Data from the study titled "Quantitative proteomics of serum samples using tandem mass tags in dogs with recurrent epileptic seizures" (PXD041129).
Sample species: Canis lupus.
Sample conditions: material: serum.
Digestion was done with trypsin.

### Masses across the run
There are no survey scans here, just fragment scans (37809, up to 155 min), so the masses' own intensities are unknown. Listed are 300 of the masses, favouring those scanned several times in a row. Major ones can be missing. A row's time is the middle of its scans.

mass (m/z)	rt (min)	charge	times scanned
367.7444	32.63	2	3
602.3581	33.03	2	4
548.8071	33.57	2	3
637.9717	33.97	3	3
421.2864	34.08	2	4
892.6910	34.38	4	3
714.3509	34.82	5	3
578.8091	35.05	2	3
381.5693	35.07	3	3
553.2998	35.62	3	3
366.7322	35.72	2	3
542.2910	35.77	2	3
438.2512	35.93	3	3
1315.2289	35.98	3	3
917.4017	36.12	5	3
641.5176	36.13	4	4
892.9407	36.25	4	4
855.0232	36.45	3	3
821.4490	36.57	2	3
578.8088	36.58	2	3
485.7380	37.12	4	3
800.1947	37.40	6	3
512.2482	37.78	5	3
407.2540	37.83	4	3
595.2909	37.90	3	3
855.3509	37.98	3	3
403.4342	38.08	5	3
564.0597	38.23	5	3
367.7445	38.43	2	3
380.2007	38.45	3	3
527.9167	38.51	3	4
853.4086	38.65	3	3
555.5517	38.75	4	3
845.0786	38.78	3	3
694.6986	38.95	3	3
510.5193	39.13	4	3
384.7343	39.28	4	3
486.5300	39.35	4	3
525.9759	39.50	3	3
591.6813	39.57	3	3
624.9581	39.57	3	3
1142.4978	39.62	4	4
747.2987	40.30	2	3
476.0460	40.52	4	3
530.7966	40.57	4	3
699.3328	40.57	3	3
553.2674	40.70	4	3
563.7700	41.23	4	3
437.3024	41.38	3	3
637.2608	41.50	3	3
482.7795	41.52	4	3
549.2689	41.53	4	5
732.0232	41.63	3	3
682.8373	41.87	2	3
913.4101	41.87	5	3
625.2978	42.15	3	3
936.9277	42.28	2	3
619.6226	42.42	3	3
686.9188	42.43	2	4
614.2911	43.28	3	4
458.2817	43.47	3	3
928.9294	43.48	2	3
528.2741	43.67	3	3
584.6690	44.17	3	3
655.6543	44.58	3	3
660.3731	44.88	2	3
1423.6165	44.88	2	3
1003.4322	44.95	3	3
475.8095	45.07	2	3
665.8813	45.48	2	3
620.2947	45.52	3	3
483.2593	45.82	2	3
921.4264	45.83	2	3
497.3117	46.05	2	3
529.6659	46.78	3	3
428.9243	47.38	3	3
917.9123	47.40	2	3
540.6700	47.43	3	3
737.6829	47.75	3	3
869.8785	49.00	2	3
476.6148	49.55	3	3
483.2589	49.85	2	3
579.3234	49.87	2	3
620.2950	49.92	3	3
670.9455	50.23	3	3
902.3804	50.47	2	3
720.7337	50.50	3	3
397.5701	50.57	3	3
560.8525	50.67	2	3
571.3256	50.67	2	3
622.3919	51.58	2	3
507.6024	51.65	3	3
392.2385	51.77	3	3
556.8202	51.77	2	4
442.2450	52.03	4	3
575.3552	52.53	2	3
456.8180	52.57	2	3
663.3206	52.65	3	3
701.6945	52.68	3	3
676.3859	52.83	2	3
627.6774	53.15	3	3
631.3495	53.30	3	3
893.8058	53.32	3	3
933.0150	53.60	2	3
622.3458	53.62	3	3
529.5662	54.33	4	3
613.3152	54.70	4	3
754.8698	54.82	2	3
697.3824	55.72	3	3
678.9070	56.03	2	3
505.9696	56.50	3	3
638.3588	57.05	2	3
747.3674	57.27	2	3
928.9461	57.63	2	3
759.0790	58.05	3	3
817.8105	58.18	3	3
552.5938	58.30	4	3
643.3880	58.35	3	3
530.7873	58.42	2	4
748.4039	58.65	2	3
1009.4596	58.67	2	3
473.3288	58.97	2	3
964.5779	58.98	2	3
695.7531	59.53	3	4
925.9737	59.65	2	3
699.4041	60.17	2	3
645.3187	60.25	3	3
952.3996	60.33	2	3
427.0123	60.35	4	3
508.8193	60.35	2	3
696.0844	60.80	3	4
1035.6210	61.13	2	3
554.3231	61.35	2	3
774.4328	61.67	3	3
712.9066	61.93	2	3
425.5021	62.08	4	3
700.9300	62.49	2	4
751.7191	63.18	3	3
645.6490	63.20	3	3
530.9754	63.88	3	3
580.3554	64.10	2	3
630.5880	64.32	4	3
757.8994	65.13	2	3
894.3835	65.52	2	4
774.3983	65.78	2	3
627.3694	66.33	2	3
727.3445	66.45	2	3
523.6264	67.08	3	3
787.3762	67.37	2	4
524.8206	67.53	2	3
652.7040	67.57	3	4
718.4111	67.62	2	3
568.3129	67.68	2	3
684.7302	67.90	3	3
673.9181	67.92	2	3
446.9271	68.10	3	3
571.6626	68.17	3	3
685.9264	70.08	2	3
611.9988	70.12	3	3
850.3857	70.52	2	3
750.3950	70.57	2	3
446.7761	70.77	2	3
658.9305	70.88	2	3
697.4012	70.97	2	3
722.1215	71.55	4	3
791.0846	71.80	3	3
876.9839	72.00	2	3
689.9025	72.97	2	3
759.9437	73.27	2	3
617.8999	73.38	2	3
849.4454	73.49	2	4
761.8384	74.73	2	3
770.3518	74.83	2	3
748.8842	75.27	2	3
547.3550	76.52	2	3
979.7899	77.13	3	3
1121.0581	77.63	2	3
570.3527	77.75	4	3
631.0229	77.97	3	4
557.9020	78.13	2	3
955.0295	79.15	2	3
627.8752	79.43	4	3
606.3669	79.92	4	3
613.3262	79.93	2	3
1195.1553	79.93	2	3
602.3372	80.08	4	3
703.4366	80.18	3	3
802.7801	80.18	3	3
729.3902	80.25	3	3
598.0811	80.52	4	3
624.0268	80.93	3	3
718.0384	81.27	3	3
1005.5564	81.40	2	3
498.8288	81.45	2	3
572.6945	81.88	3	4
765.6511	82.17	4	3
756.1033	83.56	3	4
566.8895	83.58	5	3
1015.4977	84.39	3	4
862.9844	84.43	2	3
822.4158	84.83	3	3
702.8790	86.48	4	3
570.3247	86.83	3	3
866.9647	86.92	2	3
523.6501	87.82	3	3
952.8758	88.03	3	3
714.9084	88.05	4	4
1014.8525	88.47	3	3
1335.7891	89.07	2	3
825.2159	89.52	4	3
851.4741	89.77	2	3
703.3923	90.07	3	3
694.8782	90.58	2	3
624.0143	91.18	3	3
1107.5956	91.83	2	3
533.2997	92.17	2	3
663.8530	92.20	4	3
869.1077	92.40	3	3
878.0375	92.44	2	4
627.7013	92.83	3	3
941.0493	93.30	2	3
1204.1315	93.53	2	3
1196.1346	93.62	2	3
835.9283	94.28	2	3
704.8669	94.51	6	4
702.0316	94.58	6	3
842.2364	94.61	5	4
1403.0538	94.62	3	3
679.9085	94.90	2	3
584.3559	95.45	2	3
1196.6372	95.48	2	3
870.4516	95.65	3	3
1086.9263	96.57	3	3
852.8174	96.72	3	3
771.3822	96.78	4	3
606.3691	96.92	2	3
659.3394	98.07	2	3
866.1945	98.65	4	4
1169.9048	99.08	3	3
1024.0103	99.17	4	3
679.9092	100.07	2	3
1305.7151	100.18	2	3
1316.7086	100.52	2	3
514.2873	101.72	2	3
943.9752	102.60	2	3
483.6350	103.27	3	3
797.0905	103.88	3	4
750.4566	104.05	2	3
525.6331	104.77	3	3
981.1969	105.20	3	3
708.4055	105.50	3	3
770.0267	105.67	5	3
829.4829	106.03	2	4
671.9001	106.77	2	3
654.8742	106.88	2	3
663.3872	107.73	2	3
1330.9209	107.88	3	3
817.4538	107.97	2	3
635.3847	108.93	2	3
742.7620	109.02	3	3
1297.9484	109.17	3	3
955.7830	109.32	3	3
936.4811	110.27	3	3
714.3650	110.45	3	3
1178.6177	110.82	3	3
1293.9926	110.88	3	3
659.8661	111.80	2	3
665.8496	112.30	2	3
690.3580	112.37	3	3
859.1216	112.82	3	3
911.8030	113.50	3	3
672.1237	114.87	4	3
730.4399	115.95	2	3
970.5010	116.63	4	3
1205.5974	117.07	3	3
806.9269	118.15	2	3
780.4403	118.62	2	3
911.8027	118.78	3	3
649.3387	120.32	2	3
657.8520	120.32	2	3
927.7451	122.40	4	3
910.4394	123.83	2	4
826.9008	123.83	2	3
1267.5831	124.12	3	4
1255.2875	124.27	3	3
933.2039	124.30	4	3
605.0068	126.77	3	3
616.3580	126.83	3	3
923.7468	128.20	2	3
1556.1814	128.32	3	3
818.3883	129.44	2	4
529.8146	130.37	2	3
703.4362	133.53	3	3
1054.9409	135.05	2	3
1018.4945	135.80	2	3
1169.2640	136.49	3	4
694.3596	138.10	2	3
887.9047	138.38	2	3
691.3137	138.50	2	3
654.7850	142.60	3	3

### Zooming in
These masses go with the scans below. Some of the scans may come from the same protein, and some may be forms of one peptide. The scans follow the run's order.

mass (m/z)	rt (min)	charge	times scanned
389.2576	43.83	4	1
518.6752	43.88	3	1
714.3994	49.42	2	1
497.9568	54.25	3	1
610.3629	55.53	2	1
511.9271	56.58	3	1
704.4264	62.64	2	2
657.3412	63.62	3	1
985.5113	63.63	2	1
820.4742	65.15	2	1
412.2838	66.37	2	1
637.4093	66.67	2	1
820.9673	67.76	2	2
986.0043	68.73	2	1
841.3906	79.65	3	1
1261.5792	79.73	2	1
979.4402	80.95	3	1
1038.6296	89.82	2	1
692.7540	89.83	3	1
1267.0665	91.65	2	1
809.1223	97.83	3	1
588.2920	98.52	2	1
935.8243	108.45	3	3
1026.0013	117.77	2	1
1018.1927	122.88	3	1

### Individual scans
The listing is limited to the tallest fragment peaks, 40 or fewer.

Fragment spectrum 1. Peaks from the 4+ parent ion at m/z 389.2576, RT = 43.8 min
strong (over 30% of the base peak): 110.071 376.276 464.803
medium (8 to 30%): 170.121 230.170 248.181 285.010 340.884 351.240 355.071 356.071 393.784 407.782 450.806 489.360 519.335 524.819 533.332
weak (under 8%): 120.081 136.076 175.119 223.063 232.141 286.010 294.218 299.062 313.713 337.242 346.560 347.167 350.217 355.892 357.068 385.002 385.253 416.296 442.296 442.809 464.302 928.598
Explained peaks: {"y1 +K[TMT6plex]": 376.276, "y2 +I": 489.360, "y3 2+ +H": 313.713, "b1 2+ +[TMT6plex]-K[TMT6plex]": 294.218, "b2 2+ +N": 351.240, "b3 2+ +I": 407.782, "b4 +N": 928.598, "b4 2+": 464.803, "b5 2+ +H": 533.332, "b5 3+": 355.892, "b5-NH3 2+": 524.819, "precursor-NH3 4+": 385.002, "H immonium": 110.071, "tag ion": 230.170, "precursor-NH3 4+ isotope": 385.253}
Putative IDs:
#1 [TMT6plex]-K[TMT6plex]NINHIK[TMT6plex] | confident
Source protein: Carboxypeptidase B2 (CPB2, A0A8C0SRM1)

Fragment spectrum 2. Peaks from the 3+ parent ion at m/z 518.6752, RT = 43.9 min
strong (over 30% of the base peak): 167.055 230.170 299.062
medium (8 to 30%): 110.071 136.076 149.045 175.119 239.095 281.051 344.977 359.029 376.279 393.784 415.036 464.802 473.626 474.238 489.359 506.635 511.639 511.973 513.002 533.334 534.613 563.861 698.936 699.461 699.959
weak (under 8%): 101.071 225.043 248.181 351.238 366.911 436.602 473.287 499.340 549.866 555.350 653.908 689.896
The same neutral mass as scan 1, in a different charge state and at about the same time. The peaks in common include scan 1's b2 2+, b4 2+, b5 2+, y1 and y2.
Explained peaks: {"y1 +K[TMT6plex]": 376.279, "y2 +I": 489.359, "b2 2+ +[TMT6plex]-K[TMT6plex]N": 351.238, "b4 2+ +IN": 464.802, "b5 2+ +H": 533.334, "precursor-NH3 3+": 513.002, "H immonium": 110.071, "tag ion": 230.170}
Putative IDs:
#1 [TMT6plex]-K[TMT6plex]NINHIK[TMT6plex] | confident
Source protein: Carboxypeptidase B2 (CPB2, A0A8C0SRM1)

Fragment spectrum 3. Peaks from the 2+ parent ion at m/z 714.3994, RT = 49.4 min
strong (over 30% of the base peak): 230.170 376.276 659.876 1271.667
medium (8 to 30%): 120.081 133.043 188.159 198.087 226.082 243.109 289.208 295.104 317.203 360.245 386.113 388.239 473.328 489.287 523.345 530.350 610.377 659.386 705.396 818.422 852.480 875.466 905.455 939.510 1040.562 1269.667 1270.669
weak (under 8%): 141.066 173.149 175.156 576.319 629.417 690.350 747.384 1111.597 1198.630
Explained peaks: {"y1 +K[TMT6plex]": 376.276, "y2 +F": 523.345, "y3 +S": 610.377, "y7": 852.480, "y8 +S": 939.510, "y9 +T": 1040.562, "y10 +A": 1111.597, "b1 +[TMT6plex]-S": 317.203, "b2 +A": 388.239, "b3 +T": 489.287, "b4 +S": 576.319, "b7 +GGG": 747.384, "b8 +A": 818.422, "b9 +S": 905.455, "a1": 289.208, "a2": 360.245, "precursor-H2O 2+": 705.396, "internal-GGGA": 243.109, "F immonium": 120.081, "tag ion": 230.170}
Putative IDs:
#1 [TMT6plex]-SATSGGGASFK[TMT6plex] | confident
Source protein: Fc receptor like 2 (LOC490399, A0A8C0YZN7)

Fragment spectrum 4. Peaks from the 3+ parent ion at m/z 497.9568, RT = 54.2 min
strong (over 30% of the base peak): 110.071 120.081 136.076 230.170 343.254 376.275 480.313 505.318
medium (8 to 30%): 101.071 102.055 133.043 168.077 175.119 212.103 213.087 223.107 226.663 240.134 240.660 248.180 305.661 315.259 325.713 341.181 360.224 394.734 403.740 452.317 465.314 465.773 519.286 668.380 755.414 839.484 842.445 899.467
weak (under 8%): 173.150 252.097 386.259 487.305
Explained peaks: {"y1 +K[TMT6plex]": 376.275, "y2 +E": 505.318, "y3 +Y": 668.380, "y4 +S": 755.414, "y5 +S": 842.445, "y6 +G": 899.467, "b1 +[TMT6plex]-I": 343.254, "b2 +H": 480.313, "b2 2+": 240.660, "b4 2+ +IG": 325.713, "y2-H2O": 487.305, "b5-H2O 2+": 360.224, "b6-H2O 2+": 403.740, "a1": 315.259, "a2": 452.317, "E immonium": 102.055, "H immonium": 110.071, "Y immonium": 136.076, "tag ion": 230.170}
Putative IDs:
#1 [TMT6plex]-IHIGSSYEK[TMT6plex] | confident
Source protein: Carboxypeptidase B2 (CPB2, A0A8C0SRM1)

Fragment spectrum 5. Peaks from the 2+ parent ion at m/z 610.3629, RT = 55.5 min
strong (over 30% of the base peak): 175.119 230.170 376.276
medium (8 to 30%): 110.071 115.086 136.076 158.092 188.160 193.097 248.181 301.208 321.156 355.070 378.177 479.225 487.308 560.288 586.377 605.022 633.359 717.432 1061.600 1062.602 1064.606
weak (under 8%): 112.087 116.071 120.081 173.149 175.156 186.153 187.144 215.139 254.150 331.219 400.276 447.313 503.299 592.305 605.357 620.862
Explained peaks: {"y1 +R": 175.119, "b1 +[TMT6plex]-T": 331.219, "b3 +AT": 503.299, "b5 +LT": 717.432, "y1-NH3": 158.092, "R-NH3 immonium": 112.087, "tag ion": 230.170}
Putative IDs:
#1 [TMT6plex]-TATLTISGAR | leaning
Source protein: Ig-like domain-containing protein (A0A8C0NTD1), if the peptide is right

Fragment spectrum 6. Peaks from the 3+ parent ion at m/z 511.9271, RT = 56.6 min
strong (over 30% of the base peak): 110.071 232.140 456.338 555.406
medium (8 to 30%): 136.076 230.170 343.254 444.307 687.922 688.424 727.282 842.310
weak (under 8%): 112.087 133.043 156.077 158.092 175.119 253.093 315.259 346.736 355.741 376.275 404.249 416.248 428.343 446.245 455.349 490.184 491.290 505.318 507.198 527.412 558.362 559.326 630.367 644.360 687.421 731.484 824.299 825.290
Explained peaks: {"y1 +R": 175.119, "y2 +G": 232.140, "y4 +C[Carbamidomethyl]D": 507.198, "y6 +GY": 727.282, "y7 +N[Deamidated]": 842.310, "y8 2+ +H": 490.184, "b1 +[TMT6plex]-L": 343.254, "b2 +I": 456.338, "b3 +V": 555.406, "b4 2+ +H": 346.736, "b5 2+ +N[Deamidated]": 404.249, "y1-NH3": 158.092, "y7-H2O": 824.299, "y7-NH3": 825.290, "a1": 315.259, "a2": 428.343, "a3": 527.412, "internal-HN[Deamidated]": 253.093, "H immonium": 110.071, "R-NH3 immonium": 112.087, "C(cam) immonium": 133.043, "Y immonium": 136.076, "tag ion": 230.170}
Putative IDs:
#1 [TMT6plex]-LIVHN[Deamidated]GYC[Carbamidomethyl]DGR | confident
Source protein: Plasma retinol-binding protein (RBP4, A0A8P0T552)

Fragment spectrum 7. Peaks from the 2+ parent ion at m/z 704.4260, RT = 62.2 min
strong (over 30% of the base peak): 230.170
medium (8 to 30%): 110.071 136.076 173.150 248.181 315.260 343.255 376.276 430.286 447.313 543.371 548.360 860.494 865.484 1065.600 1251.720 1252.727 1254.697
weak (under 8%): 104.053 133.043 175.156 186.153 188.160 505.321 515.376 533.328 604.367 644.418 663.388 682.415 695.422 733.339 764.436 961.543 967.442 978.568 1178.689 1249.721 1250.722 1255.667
Explained peaks: {"y1 +K[TMT6plex]": 376.276, "y2 +A": 447.313, "y3 +T": 548.360, "y4 +D": 663.388, "y5 +T": 764.436, "y6 +T": 865.484, "y7 +I": 978.568, "y8 +S": 1065.600, "b1 +[TMT6plex]-I": 343.255, "b2 +S": 430.286, "b3 +I": 543.371, "b4 +T": 644.418, "b6 +TD": 860.494, "b7 +T": 961.543, "a1": 315.260, "a3": 515.376, "precursor-H2O 2+": 695.422, "tag ion": 230.170}
Putative IDs:
#1 [TMT6plex]-ISITTDTAK[TMT6plex] | leaning

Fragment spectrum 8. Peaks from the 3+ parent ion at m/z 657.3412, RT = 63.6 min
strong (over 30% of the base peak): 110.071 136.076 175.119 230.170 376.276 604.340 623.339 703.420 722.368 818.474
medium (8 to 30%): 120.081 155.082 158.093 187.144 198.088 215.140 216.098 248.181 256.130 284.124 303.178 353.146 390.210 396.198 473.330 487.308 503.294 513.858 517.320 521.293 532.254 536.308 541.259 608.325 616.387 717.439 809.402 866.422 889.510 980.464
Explained peaks: {"y1 +R": 175.119, "y3 +GA": 303.178, "y4 +S": 390.210, "y5 +I": 503.294, "y6 +T": 604.340, "y8 +TL": 818.474, "y9 +A": 889.510, "b3 +[TMT6plex]-FSG": 521.293, "b4 +S": 608.325, "b5 +N": 722.368, "b6 +S": 809.402, "b7 +G": 866.422, "b8 +N": 980.464, "y1-NH3": 158.093, "internal-TL-CO": 187.144, "internal-NT-H2O": 198.088, "internal-TL": 215.140, "internal-NT": 216.098, "F immonium": 120.081, "tag ion": 230.170}
Putative IDs:
#1 [TMT6plex]-FSGSNSGNTATLTISGAR | confident
Source protein: Ig-like domain-containing protein (A0A8C0NTD1)

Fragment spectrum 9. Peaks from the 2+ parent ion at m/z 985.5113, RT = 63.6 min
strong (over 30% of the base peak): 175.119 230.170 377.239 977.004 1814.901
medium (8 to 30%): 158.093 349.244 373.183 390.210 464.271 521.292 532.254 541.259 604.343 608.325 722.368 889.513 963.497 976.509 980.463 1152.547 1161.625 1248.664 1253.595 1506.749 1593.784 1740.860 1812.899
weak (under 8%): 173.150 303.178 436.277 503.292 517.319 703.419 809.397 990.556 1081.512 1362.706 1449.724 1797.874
Same neutral mass as scan 8, in a different charge state and at about the same time. Shared peaks include that scan's b6, b8, y1, y3, y4, y5, y6 and y9.
Explained peaks: {"y1 +R": 175.119, "y3 +GA": 303.178, "y4 +S": 390.210, "y5 +I": 503.292, "y6 +T": 604.343, "y9 +ATL": 889.513, "y10 +T": 990.556, "y12 +GN": 1161.625, "y13 +S": 1248.664, "y14 +N": 1362.706, "y15 +S": 1449.724, "y16 +G": 1506.749, "y17 +S": 1593.784, "b1 +[TMT6plex]-F": 377.239, "b2 +S": 464.271, "b3 +G": 521.292, "b4 +S": 608.325, "b5 +N": 722.368, "b6 +S": 809.397, "b8 +GN": 980.463, "b9 +T": 1081.512, "b10 +A": 1152.547, "b11 +T": 1253.595, "y1-NH3": 158.093, "y4-NH3": 373.183, "a1": 349.244, "a2": 436.277, "precursor-H2O 2+": 976.509, "precursor-NH3 2+": 977.004, "tag ion": 230.170}
Putative IDs:
#1 [TMT6plex]-FSGSNSGNTATLTISGAR | confident
Source protein: Ig-like domain-containing protein (A0A8C0NTD1)

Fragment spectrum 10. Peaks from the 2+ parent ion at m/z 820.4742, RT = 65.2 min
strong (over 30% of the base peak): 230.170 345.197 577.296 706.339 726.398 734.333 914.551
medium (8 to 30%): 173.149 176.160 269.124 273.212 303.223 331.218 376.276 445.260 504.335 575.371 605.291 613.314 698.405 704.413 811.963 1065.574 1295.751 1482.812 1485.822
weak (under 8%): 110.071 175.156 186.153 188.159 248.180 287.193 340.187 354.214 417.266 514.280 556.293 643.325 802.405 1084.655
Explained peaks: {"y1 +K[TMT6plex]": 376.276, "y2 +Q": 504.335, "y3 +A": 575.371, "y4 +E": 704.413, "y6 +PL": 914.551, "y8 +GL": 1084.655, "y10 +PN": 1295.751, "b1 +[TMT6plex]-D": 345.197, "b3 +PN": 556.293, "b4 +G": 613.314, "b5 +L": 726.398, "b8 +PLE": 1065.574, "a5": 698.405, "precursor-NH3 2+": 811.963, "internal-PNG": 269.124, "internal-PLE": 340.187, "tag ion": 230.170}
Putative IDs:
#1 [TMT6plex]-DPNGLPLEAQK[TMT6plex] | confident
Source protein: Plasma retinol-binding protein (RBP4, A0A8P0T552)

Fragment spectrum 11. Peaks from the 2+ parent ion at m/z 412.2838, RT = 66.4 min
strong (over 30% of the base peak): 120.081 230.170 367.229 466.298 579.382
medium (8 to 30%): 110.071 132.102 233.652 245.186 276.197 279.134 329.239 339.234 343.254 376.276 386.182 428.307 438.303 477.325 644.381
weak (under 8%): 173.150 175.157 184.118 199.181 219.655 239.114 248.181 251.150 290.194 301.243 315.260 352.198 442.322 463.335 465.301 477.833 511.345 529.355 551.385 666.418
Explained peaks: none
Putative IDs: no confident match

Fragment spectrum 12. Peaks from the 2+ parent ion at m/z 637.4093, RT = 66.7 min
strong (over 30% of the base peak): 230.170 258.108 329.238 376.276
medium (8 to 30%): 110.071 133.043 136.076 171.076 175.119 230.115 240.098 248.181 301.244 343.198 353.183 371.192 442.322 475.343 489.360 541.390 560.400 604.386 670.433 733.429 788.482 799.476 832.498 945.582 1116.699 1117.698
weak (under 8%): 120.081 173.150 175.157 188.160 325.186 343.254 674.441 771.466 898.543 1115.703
Explained peaks: {"y1 +K[TMT6plex]": 376.276, "y2 +V": 475.343, "y3 +E": 604.386, "y4 +E": 733.429, "y5 +V": 832.498, "y6 +L": 945.582, "b1 +[TMT6plex]-V": 329.238, "b2 +L": 442.322, "b3 +V": 541.390, "b4 +E": 670.433, "b5 +E": 799.476, "b6 +V": 898.543, "a1": 301.244, "tag ion": 230.170}
Putative IDs:
#1 [TMT6plex]-VLVEEVK[TMT6plex] | confident
Source protein: Carboxypeptidase B2 (CPB2, A0A8C0SRM1)

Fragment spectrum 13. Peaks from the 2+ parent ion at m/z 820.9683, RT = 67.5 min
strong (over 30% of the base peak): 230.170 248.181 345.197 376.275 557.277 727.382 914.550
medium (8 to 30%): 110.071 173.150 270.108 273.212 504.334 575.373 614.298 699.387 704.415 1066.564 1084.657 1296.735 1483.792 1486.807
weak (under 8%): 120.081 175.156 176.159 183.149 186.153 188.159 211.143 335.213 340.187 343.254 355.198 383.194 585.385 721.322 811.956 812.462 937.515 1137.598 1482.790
Compared with scan 10, this peptide measures about 0.99 Da heavier. The peaks in common include scan 10's b1, y1, y2, y3, y4, y6 and y8. Moved by the same mass: scan 10's b3 to 557.277, b4 to 614.298, b5 to 727.382, b8 to 1066.564, y10 to 1296.735.
Explained peaks: {"y1 +K[TMT6plex]": 376.275, "y2 +Q": 504.334, "y3 +A": 575.373, "y4 +E": 704.415, "y6 +PL": 914.550, "y8 +GL": 1084.657, "y10 +PN[Deamidated]": 1296.735, "b1 +[TMT6plex]-D": 345.197, "b3 +PN[Deamidated]": 557.277, "b4 +G": 614.298, "b5 +L": 727.382, "b7 +PL": 937.515, "b8 +E": 1066.564, "b9 +A": 1137.598, "a5": 699.387, "precursor-H2O 2+": 811.956, "internal-LP-CO": 183.149, "internal-LP": 211.143, "internal-PN[Deamidated]G": 270.108, "internal-PLE": 340.187, "internal-PN[Deamidated]GL": 383.194, "tag ion": 230.170, "precursor-H2O 2+ isotope": 812.462}
Putative IDs:
#1 [TMT6plex]-DPN[Deamidated]GLPLEAQK[TMT6plex] | confident
Source protein: Plasma retinol-binding protein (RBP4, A0A8P0T552)

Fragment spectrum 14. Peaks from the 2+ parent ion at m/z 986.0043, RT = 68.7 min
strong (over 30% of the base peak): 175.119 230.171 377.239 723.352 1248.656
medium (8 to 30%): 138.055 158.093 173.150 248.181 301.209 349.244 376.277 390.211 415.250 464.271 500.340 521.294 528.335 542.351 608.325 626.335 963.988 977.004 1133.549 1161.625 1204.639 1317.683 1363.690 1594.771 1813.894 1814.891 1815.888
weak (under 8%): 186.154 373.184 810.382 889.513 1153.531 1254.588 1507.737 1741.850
Compared with scan 9, the neutral mass is about 0.99 Da heavier. Recurring here: scan 9's b2, b3, b4, y1, y4, y9, y12 and y13. Moved by the same mass: that scan's b5 to 723.352, b6 to 810.382, b10 to 1153.531, b11 to 1254.588, y14 to 1363.690.
Explained peaks: {"y1 +R": 175.119, "y4 +SGA": 390.211, "y9": 889.513, "y12 +GNT": 1161.625, "y13 +S": 1248.656, "y14 +N[Deamidated]": 1363.690, "y16 +GS": 1507.737, "y17 +S": 1594.771, "b1 +[TMT6plex]-F": 377.239, "b2 +S": 464.271, "b3 +G": 521.294, "b4 +S": 608.325, "b5 +N[Deamidated]": 723.352, "b6 +S": 810.382, "b10": 1153.531, "b11 +T": 1254.588, "y1-NH3": 158.093, "y4-NH3": 373.184, "a1": 349.244, "precursor-H2O 2+": 977.004, "tag ion": 230.171}
Putative IDs:
#1 [TMT6plex]-FSGSN[Deamidated]SGNTATLTISGAR | confident
Source protein: Ig-like domain-containing protein (A0A8C0NTD1)

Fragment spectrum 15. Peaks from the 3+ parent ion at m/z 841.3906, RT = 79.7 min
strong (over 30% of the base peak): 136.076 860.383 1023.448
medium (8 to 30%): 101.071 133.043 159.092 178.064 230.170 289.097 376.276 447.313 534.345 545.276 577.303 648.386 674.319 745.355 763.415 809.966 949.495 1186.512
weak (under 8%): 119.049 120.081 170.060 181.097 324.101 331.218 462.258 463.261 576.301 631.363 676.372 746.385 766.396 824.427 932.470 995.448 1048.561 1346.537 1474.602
Explained peaks: {"y1 +K[TMT6plex]": 376.276, "y2 +A": 447.313, "y3 +S": 534.345, "y4 +N": 648.386, "y5 +D": 763.415, "y6 +W": 949.495, "y7 +V": 1048.561, "b3 +[TMT6plex]-AED": 545.276, "b4 +E": 674.319, "b5 +A": 745.355, "b6 +D": 860.383, "b7 +Y": 1023.448, "b8 +Y": 1186.512, "b9 +C[Carbamidomethyl]": 1346.537, "b10 +Q": 1474.602, "y4-NH3": 631.363, "y5-NH3": 746.385, "y6-NH3": 932.470, "a7": 995.448, "internal-C[Carbamidomethyl]Q": 289.097, "internal-YC[Carbamidomethyl]": 324.101, "Q immonium": 101.071, "C(cam) immonium": 133.043, "Y immonium": 136.076, "W immonium": 159.092, "tag ion": 230.170}
Putative IDs:
#1 [TMT6plex]-AEDEADYYC[Carbamidomethyl]QVWDNSAK[TMT6plex] | confident
Source protein: Ig-like domain-containing protein (A0A8C0NTD1)

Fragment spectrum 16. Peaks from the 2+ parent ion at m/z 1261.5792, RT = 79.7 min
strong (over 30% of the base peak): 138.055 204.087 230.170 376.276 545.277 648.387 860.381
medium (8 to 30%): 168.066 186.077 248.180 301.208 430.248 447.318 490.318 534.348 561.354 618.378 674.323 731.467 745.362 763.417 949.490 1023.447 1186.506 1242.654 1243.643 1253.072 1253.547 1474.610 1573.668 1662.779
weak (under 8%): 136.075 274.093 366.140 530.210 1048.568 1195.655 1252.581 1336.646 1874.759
The same neutral mass as scan 15, in a different charge state and at about the same time. The peaks in common include scan 15's b10, y1, y2, y3, y4, y5, y6 and y7.
Explained peaks: {"y1 +K[TMT6plex]": 376.276, "y2 +A": 447.318, "y3 +S": 534.348, "y4 +N": 648.387, "y5 +D": 763.417, "y6 +W": 949.490, "y7 +V": 1048.568, "y9 +C[Carbamidomethyl]Q": 1336.646, "y11 +YY": 1662.779, "b1 +[TMT6plex]-A": 301.208, "b2 +E": 430.248, "b3 +D": 545.277, "b4 +E": 674.323, "b5 +A": 745.362, "b6 +D": 860.381, "b7 +Y": 1023.447, "b8 +Y": 1186.506, "b10 +C[Carbamidomethyl]Q": 1474.610, "b11 +V": 1573.668, "b13 +WD": 1874.759, "precursor-H2O 2+": 1252.581, "precursor-NH3 2+": 1253.072, "Y immonium": 136.075, "tag ion": 230.170}
Putative IDs:
#1 [TMT6plex]-AEDEADYYC[Carbamidomethyl]QVWDNSAK[TMT6plex] | confident
Source protein: Ig-like domain-containing protein (A0A8C0NTD1)

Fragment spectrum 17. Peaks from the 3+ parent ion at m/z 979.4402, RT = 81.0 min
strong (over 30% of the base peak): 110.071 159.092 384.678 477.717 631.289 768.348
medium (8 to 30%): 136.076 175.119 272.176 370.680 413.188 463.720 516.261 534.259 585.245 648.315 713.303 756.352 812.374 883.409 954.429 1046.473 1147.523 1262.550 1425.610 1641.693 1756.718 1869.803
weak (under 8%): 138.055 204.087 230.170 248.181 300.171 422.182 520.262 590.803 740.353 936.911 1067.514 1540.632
Explained peaks: {"y1 +R": 175.119, "y3 +SC[Carbamidomethyl]": 422.182, "y4 +Y": 585.245, "y5 +Q": 713.303, "y6 +V": 812.374, "y7 +A": 883.409, "y8 +Y": 1046.473, "y9 +T": 1147.523, "y10 +D": 1262.550, "y11 +Y": 1425.610, "y12 +D": 1540.632, "y13 +T": 1641.693, "y14 +D": 1756.718, "y15 +I": 1869.803, "b3 +[TMT6plex]-GND": 516.261, "b4 +D": 631.289, "b5 +H": 768.348, "b5 2+": 384.678, "b6 +W": 954.429, "b6 2+": 477.717, "b7 +I": 1067.514, "b7 2+": 534.259, "b8 2+ +I": 590.803, "b9 2+ +D": 648.315, "b11 2+ +TD": 756.352, "b14-H2O 2+": 936.911, "a5": 740.353, "internal-WI-CO": 272.176, "internal-WI": 300.171, "H immonium": 110.071, "Y immonium": 136.076, "W immonium": 159.092, "tag ion": 230.170}
Putative IDs:
#1 [TMT6plex]-GNDDHWIIDTDYDTYAVQYSC[Carbamidomethyl]R | confident
Source protein: Plasma retinol-binding protein (RBP4, A0A8P0T552)

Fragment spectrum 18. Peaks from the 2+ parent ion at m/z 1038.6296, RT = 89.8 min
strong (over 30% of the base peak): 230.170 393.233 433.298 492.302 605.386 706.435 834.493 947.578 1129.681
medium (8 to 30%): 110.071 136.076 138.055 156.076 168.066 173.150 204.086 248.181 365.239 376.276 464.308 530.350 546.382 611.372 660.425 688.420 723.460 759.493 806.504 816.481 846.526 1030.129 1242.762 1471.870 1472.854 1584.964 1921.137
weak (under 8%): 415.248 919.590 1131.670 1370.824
Explained peaks: {"y1 +K[TMT6plex]": 376.276, "y2 +G": 433.298, "y3 +L": 546.382, "y4 +N": 660.425, "y5 +V": 759.493, "y6 +S": 846.526, "y9 +PSV": 1129.681, "y10 +L": 1242.762, "y11 +Q": 1370.824, "y12 +T": 1471.870, "y13 +L": 1584.964, "b1 +[TMT6plex]-Y": 393.233, "b2 +V": 492.302, "b3 +L": 605.386, "b4 +T": 706.435, "b5 +Q": 834.493, "b6 +L": 947.578, "b8 +PS": 1131.670, "b4-H2O": 688.420, "b5-H2O": 816.481, "a1": 365.239, "a2": 464.308, "a5": 806.504, "Y immonium": 136.076, "tag ion": 230.170}
Putative IDs:
#1 [TMT6plex]-YVLTQLPSVSVNLGK[TMT6plex] | confident
Source protein: Ig-like domain-containing protein (A0A8C0NTD1)

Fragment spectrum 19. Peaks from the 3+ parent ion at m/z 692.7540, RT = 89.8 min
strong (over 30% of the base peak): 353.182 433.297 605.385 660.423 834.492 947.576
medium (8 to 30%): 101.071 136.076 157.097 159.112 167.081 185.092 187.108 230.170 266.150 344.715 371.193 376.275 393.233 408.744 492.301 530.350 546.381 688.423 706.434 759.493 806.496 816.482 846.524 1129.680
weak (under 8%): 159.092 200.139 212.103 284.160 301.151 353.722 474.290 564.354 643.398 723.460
The same neutral mass as scan 18, in a different charge state and at about the same time. Recurring here: scan 18's b6, y1, y2, y3, y4, y5, y6 and y9.
Explained peaks: {"y1 +K[TMT6plex]": 376.275, "y2 +G": 433.297, "y3 +L": 546.381, "y4 +N": 660.423, "y5 +V": 759.493, "y6 +S": 846.524, "y9 +PSV": 1129.680, "b1 +[TMT6plex]-Y": 393.233, "b2 +V": 492.301, "b3 +L": 605.385, "b4 +T": 706.434, "b5 +Q": 834.492, "b6 +L": 947.576, "y4-NH3": 643.398, "b2-H2O": 474.290, "b4-H2O": 688.423, "b5-H2O": 816.482, "a5": 806.496, "internal-PS-CO": 157.097, "internal-SV-CO": 159.112, "internal-PS-H2O": 167.081, "internal-PS": 185.092, "internal-SV": 187.108, "internal-PSV-H2O": 266.150, "internal-PSV": 284.160, "internal-SVN": 301.151, "internal-PSVS": 371.193, "Q immonium": 101.071, "Y immonium": 136.076, "tag ion": 230.170}
Putative IDs:
#1 [TMT6plex]-YVLTQLPSVSVNLGK[TMT6plex] | confident
Source protein: Ig-like domain-containing protein (A0A8C0NTD1)

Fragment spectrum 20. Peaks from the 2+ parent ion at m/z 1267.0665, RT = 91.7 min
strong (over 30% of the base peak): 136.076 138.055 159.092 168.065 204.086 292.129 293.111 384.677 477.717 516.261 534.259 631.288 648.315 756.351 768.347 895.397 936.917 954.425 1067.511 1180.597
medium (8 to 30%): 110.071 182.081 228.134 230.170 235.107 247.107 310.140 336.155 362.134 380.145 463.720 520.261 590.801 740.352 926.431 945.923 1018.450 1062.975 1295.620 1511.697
Compared with scan 17, this peptide measures about 403.18 Da lighter. Shared peaks include scan 17's b3, b4, b5, b6, b7, b9 2+ and b11 2+.
Explained peaks: {"y1 +Y": 182.081, "y2 +Q": 310.140, "b3 +[TMT6plex]-GND": 516.261, "b4 +D": 631.288, "b5 +H": 768.347, "b6 +W": 954.425, "b7 +I": 1067.511, "b8 +I": 1180.597, "b9 +D": 1295.620, "b9 2+": 648.315, "b11 +TD": 1511.697, "b11 2+": 756.351, "b13 2+ +YD": 895.397, "b14 2+ +T": 945.923, "b16 2+ +YA": 1062.975, "y2-H2O": 292.129, "y2-NH3": 293.111, "b14-H2O 2+": 936.917, "b15-H2O 2+": 1018.450, "a5": 740.352, "a6": 926.431, "internal-VQ": 228.134, "internal-YA": 235.107, "internal-TYA": 336.155, "internal-TDY-H2O": 362.134, "internal-TDY": 380.145, "H immonium": 110.071, "Y immonium": 136.076, "W immonium": 159.092, "tag ion": 230.170}
Putative IDs:
#1 [TMT6plex]-GNDDHWIIDTDYDTYAVQY | confident
Source protein: Plasma retinol-binding protein (RBP4, A0A8P0T552)

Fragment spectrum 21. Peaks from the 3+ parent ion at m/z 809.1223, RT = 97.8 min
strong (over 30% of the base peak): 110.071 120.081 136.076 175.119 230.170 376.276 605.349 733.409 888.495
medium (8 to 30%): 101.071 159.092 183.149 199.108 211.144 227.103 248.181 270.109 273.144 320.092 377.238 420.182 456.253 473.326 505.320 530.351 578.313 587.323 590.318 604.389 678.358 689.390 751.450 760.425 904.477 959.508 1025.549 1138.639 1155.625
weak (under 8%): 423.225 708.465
Explained peaks: {"y1 +R": 175.119, "y5": 678.358, "y7 +PI": 888.495, "y8 +H": 1025.549, "y9 +L": 1138.639, "b1 +[TMT6plex]-F": 377.238, "b3 +LD": 605.349, "b4 +Q": 733.409, "b6 +PE": 959.508, "b8-H2O": 1155.625, "b11-NH3 2+": 760.425, "internal-PI-CO": 183.149, "internal-PE-CO": 199.108, "internal-PI": 211.144, "internal-PE": 227.103, "Q immonium": 101.071, "H immonium": 110.071, "F immonium": 120.081, "tag ion": 230.170}
Putative IDs:
#1 [TMT6plex]-FLDQPEITLLHPIIQFDR at M+1 | confident
Source protein: Thyroxine-binding globulin (SERPINA7, A0A8I3P7Z6)

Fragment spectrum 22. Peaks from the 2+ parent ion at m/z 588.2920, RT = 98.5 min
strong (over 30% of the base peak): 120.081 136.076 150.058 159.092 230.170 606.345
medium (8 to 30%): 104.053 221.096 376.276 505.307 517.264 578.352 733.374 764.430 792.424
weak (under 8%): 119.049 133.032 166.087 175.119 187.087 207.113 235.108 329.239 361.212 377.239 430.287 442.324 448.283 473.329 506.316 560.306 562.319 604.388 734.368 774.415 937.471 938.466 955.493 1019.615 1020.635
Explained peaks: {"y1 +M": 150.058, "y2 +A": 221.096, "b1 +[TMT6plex]-F": 377.239, "b4 +AGT": 606.345, "b5 +W": 792.424, "b6 +Y": 955.493, "b5-H2O": 774.415, "b6-H2O": 937.471, "a4": 578.352, "a5": 764.430, "internal-YA-CO": 207.113, "internal-YA": 235.108, "M immonium": 104.053, "F immonium": 120.081, "Y immonium": 136.076, "W immonium": 159.092, "tag ion": 230.170}
Putative IDs:
#1 [TMT6plex]-FAGTWYAM | confident
Source protein: Plasma retinol-binding protein (RBP4, A0A8P0T552)

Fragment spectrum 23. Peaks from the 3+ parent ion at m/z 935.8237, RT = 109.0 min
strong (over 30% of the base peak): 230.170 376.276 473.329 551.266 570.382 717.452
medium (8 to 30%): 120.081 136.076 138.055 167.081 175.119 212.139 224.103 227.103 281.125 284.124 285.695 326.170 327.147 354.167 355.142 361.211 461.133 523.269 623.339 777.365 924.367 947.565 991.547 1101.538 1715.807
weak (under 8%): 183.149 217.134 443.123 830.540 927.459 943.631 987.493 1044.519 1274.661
Explained peaks: none
Putative IDs: not identified

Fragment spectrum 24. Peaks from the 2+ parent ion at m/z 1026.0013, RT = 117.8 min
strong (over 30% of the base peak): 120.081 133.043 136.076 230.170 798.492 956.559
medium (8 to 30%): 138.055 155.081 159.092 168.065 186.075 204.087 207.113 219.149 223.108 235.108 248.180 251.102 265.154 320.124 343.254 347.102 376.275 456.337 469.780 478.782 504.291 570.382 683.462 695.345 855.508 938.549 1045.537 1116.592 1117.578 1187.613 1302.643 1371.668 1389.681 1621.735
Explained peaks: {"y2 +VF": 265.154, "b1 +[TMT6plex]-L": 343.254, "b2 +L": 456.337, "b3 +N": 570.382, "b4 +L": 683.462, "b5 +D": 798.492, "b6 +G": 855.508, "b7 +T": 956.559, "b8 +C[Carbamidomethyl]": 1116.592, "b9 +A": 1187.613, "b10 +D": 1302.643, "b11 +S": 1389.681, "b7-H2O": 938.549, "b11-H2O": 1371.668, "internal-SF-CO": 207.113, "internal-SY-CO": 223.108, "internal-SF": 235.108, "internal-SY": 251.102, "internal-C[Carbamidomethyl]AD": 347.102, "F immonium": 120.081, "C(cam) immonium": 133.043, "Y immonium": 136.076, "tag ion": 230.170}
Putative IDs:
#1 [TMT6plex]-LLNLDGTC[Carbamidomethyl]ADSYSFVF | confident
Source protein: Plasma retinol-binding protein (RBP4, A0A8P0T552)

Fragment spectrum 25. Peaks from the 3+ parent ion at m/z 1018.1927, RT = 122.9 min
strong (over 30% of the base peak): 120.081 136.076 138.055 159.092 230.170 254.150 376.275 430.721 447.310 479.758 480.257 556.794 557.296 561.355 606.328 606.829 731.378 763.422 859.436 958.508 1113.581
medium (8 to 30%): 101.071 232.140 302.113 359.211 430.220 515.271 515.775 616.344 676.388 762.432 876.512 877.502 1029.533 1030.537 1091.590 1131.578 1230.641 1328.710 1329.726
Explained peaks: {"y2 +GR": 232.140, "Q immonium": 101.071, "F immonium": 120.081, "tag ion": 230.170}
Putative IDs:
#1 [TMT6plex]-K[TMT6plex]DPEGLFLQDNIVAEFSVDEN[Deamidated]GR at M+1 | tentative
#2 [TMT6plex]-SPGSALTRMTAC[Carbamidomethyl]C[Carbamidomethyl]YK[TMT6plex]QGEGYK[TMT6plex] | doubtful
#3 [TMT6plex]-K[TMT6plex]DPEGLFLQDN[Deamidated]IVAEFSVDENGR at M+1 | doubtful
Source protein: Plasma retinol-binding protein (RBP4, A0A8P0T552), if the peptide is right

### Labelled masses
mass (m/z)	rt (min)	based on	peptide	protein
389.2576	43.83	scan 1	[TMT6plex]-K[TMT6plex]NINHIK[TMT6plex]	CPB2
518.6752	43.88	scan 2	[TMT6plex]-K[TMT6plex]NINHIK[TMT6plex]	CPB2
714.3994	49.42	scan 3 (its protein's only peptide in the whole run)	[TMT6plex]-SATSGGGASFK[TMT6plex]	Fc receptor like 2 (A0A8C0YZN7) (rests on one peptide)
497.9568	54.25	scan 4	[TMT6plex]-IHIGSSYEK[TMT6plex]	CPB2
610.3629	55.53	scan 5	[TMT6plex]-TATLTISGAR (uncertain)	Ig-like domain-containing protein (A0A8C0NTD1), if the peptide is right
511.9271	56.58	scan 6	[TMT6plex]-LIVHN[Deamidated]GYC[Carbamidomethyl]DGR	RBP4
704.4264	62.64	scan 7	[TMT6plex]-ISITTDTAK[TMT6plex] (uncertain)	-
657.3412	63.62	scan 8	[TMT6plex]-FSGSNSGNTATLTISGAR	Ig-like domain-containing protein (A0A8C0NTD1)
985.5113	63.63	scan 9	[TMT6plex]-FSGSNSGNTATLTISGAR	Ig-like domain-containing protein (A0A8C0NTD1)
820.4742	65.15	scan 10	[TMT6plex]-DPNGLPLEAQK[TMT6plex]	RBP4
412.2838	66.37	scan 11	not assigned	-
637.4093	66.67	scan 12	[TMT6plex]-VLVEEVK[TMT6plex]	CPB2
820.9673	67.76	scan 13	[TMT6plex]-DPN[Deamidated]GLPLEAQK[TMT6plex]	RBP4
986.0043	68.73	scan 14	[TMT6plex]-FSGSN[Deamidated]SGNTATLTISGAR	Ig-like domain-containing protein (A0A8C0NTD1)
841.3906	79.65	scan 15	[TMT6plex]-AEDEADYYC[Carbamidomethyl]QVWDNSAK[TMT6plex]	Ig-like domain-containing protein (A0A8C0NTD1)
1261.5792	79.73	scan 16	[TMT6plex]-AEDEADYYC[Carbamidomethyl]QVWDNSAK[TMT6plex]	Ig-like domain-containing protein (A0A8C0NTD1)
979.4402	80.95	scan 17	[TMT6plex]-GNDDHWIIDTDYDTYAVQYSC[Carbamidomethyl]R	RBP4
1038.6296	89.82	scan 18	[TMT6plex]-YVLTQLPSVSVNLGK[TMT6plex]	Ig-like domain-containing protein (A0A8C0NTD1)
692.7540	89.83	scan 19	[TMT6plex]-YVLTQLPSVSVNLGK[TMT6plex]	Ig-like domain-containing protein (A0A8C0NTD1)
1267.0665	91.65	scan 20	[TMT6plex]-GNDDHWIIDTDYDTYAVQY	RBP4
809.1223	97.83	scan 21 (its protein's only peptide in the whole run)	[TMT6plex]-FLDQPEITLLHPIIQFDR at M+1	SERPINA7 (rests on one peptide)
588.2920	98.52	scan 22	[TMT6plex]-FAGTWYAM	RBP4
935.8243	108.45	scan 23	not assigned	-
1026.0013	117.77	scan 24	[TMT6plex]-LLNLDGTC[Carbamidomethyl]ADSYSFVF	RBP4
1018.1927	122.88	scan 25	[TMT6plex]-K[TMT6plex]DPEGLFLQDNIVAEFSVDEN[Deamidated]GR at M+1 (only a guess)	RBP4, if the peptide is right

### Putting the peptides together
- Scans 1, 2, 4 and 12: 3 peptides of Carboxypeptidase B2 (CPB2, A0A8C0SRM1). These scans cover residues 93-99, 147-155 and 298-304 of its 423 residues.
- Scans 6, 10, 13, 17, 20, 22 and 24: 6 peptides of Plasma retinol-binding protein (RBP4, A0A8P0T552). These scans cover residues 155-162, 235-272, 275-285 and 302-312 of its 318 residues. Scan 25 may belong here too.
- Scans 8, 9, 14, 15, 16, 18 and 19: 3 peptides of Ig-like domain-containing protein (A0A8C0NTD1). These scans cover residues 25-39 and 84-118 of its 159 residues. Scan 5 may belong here too.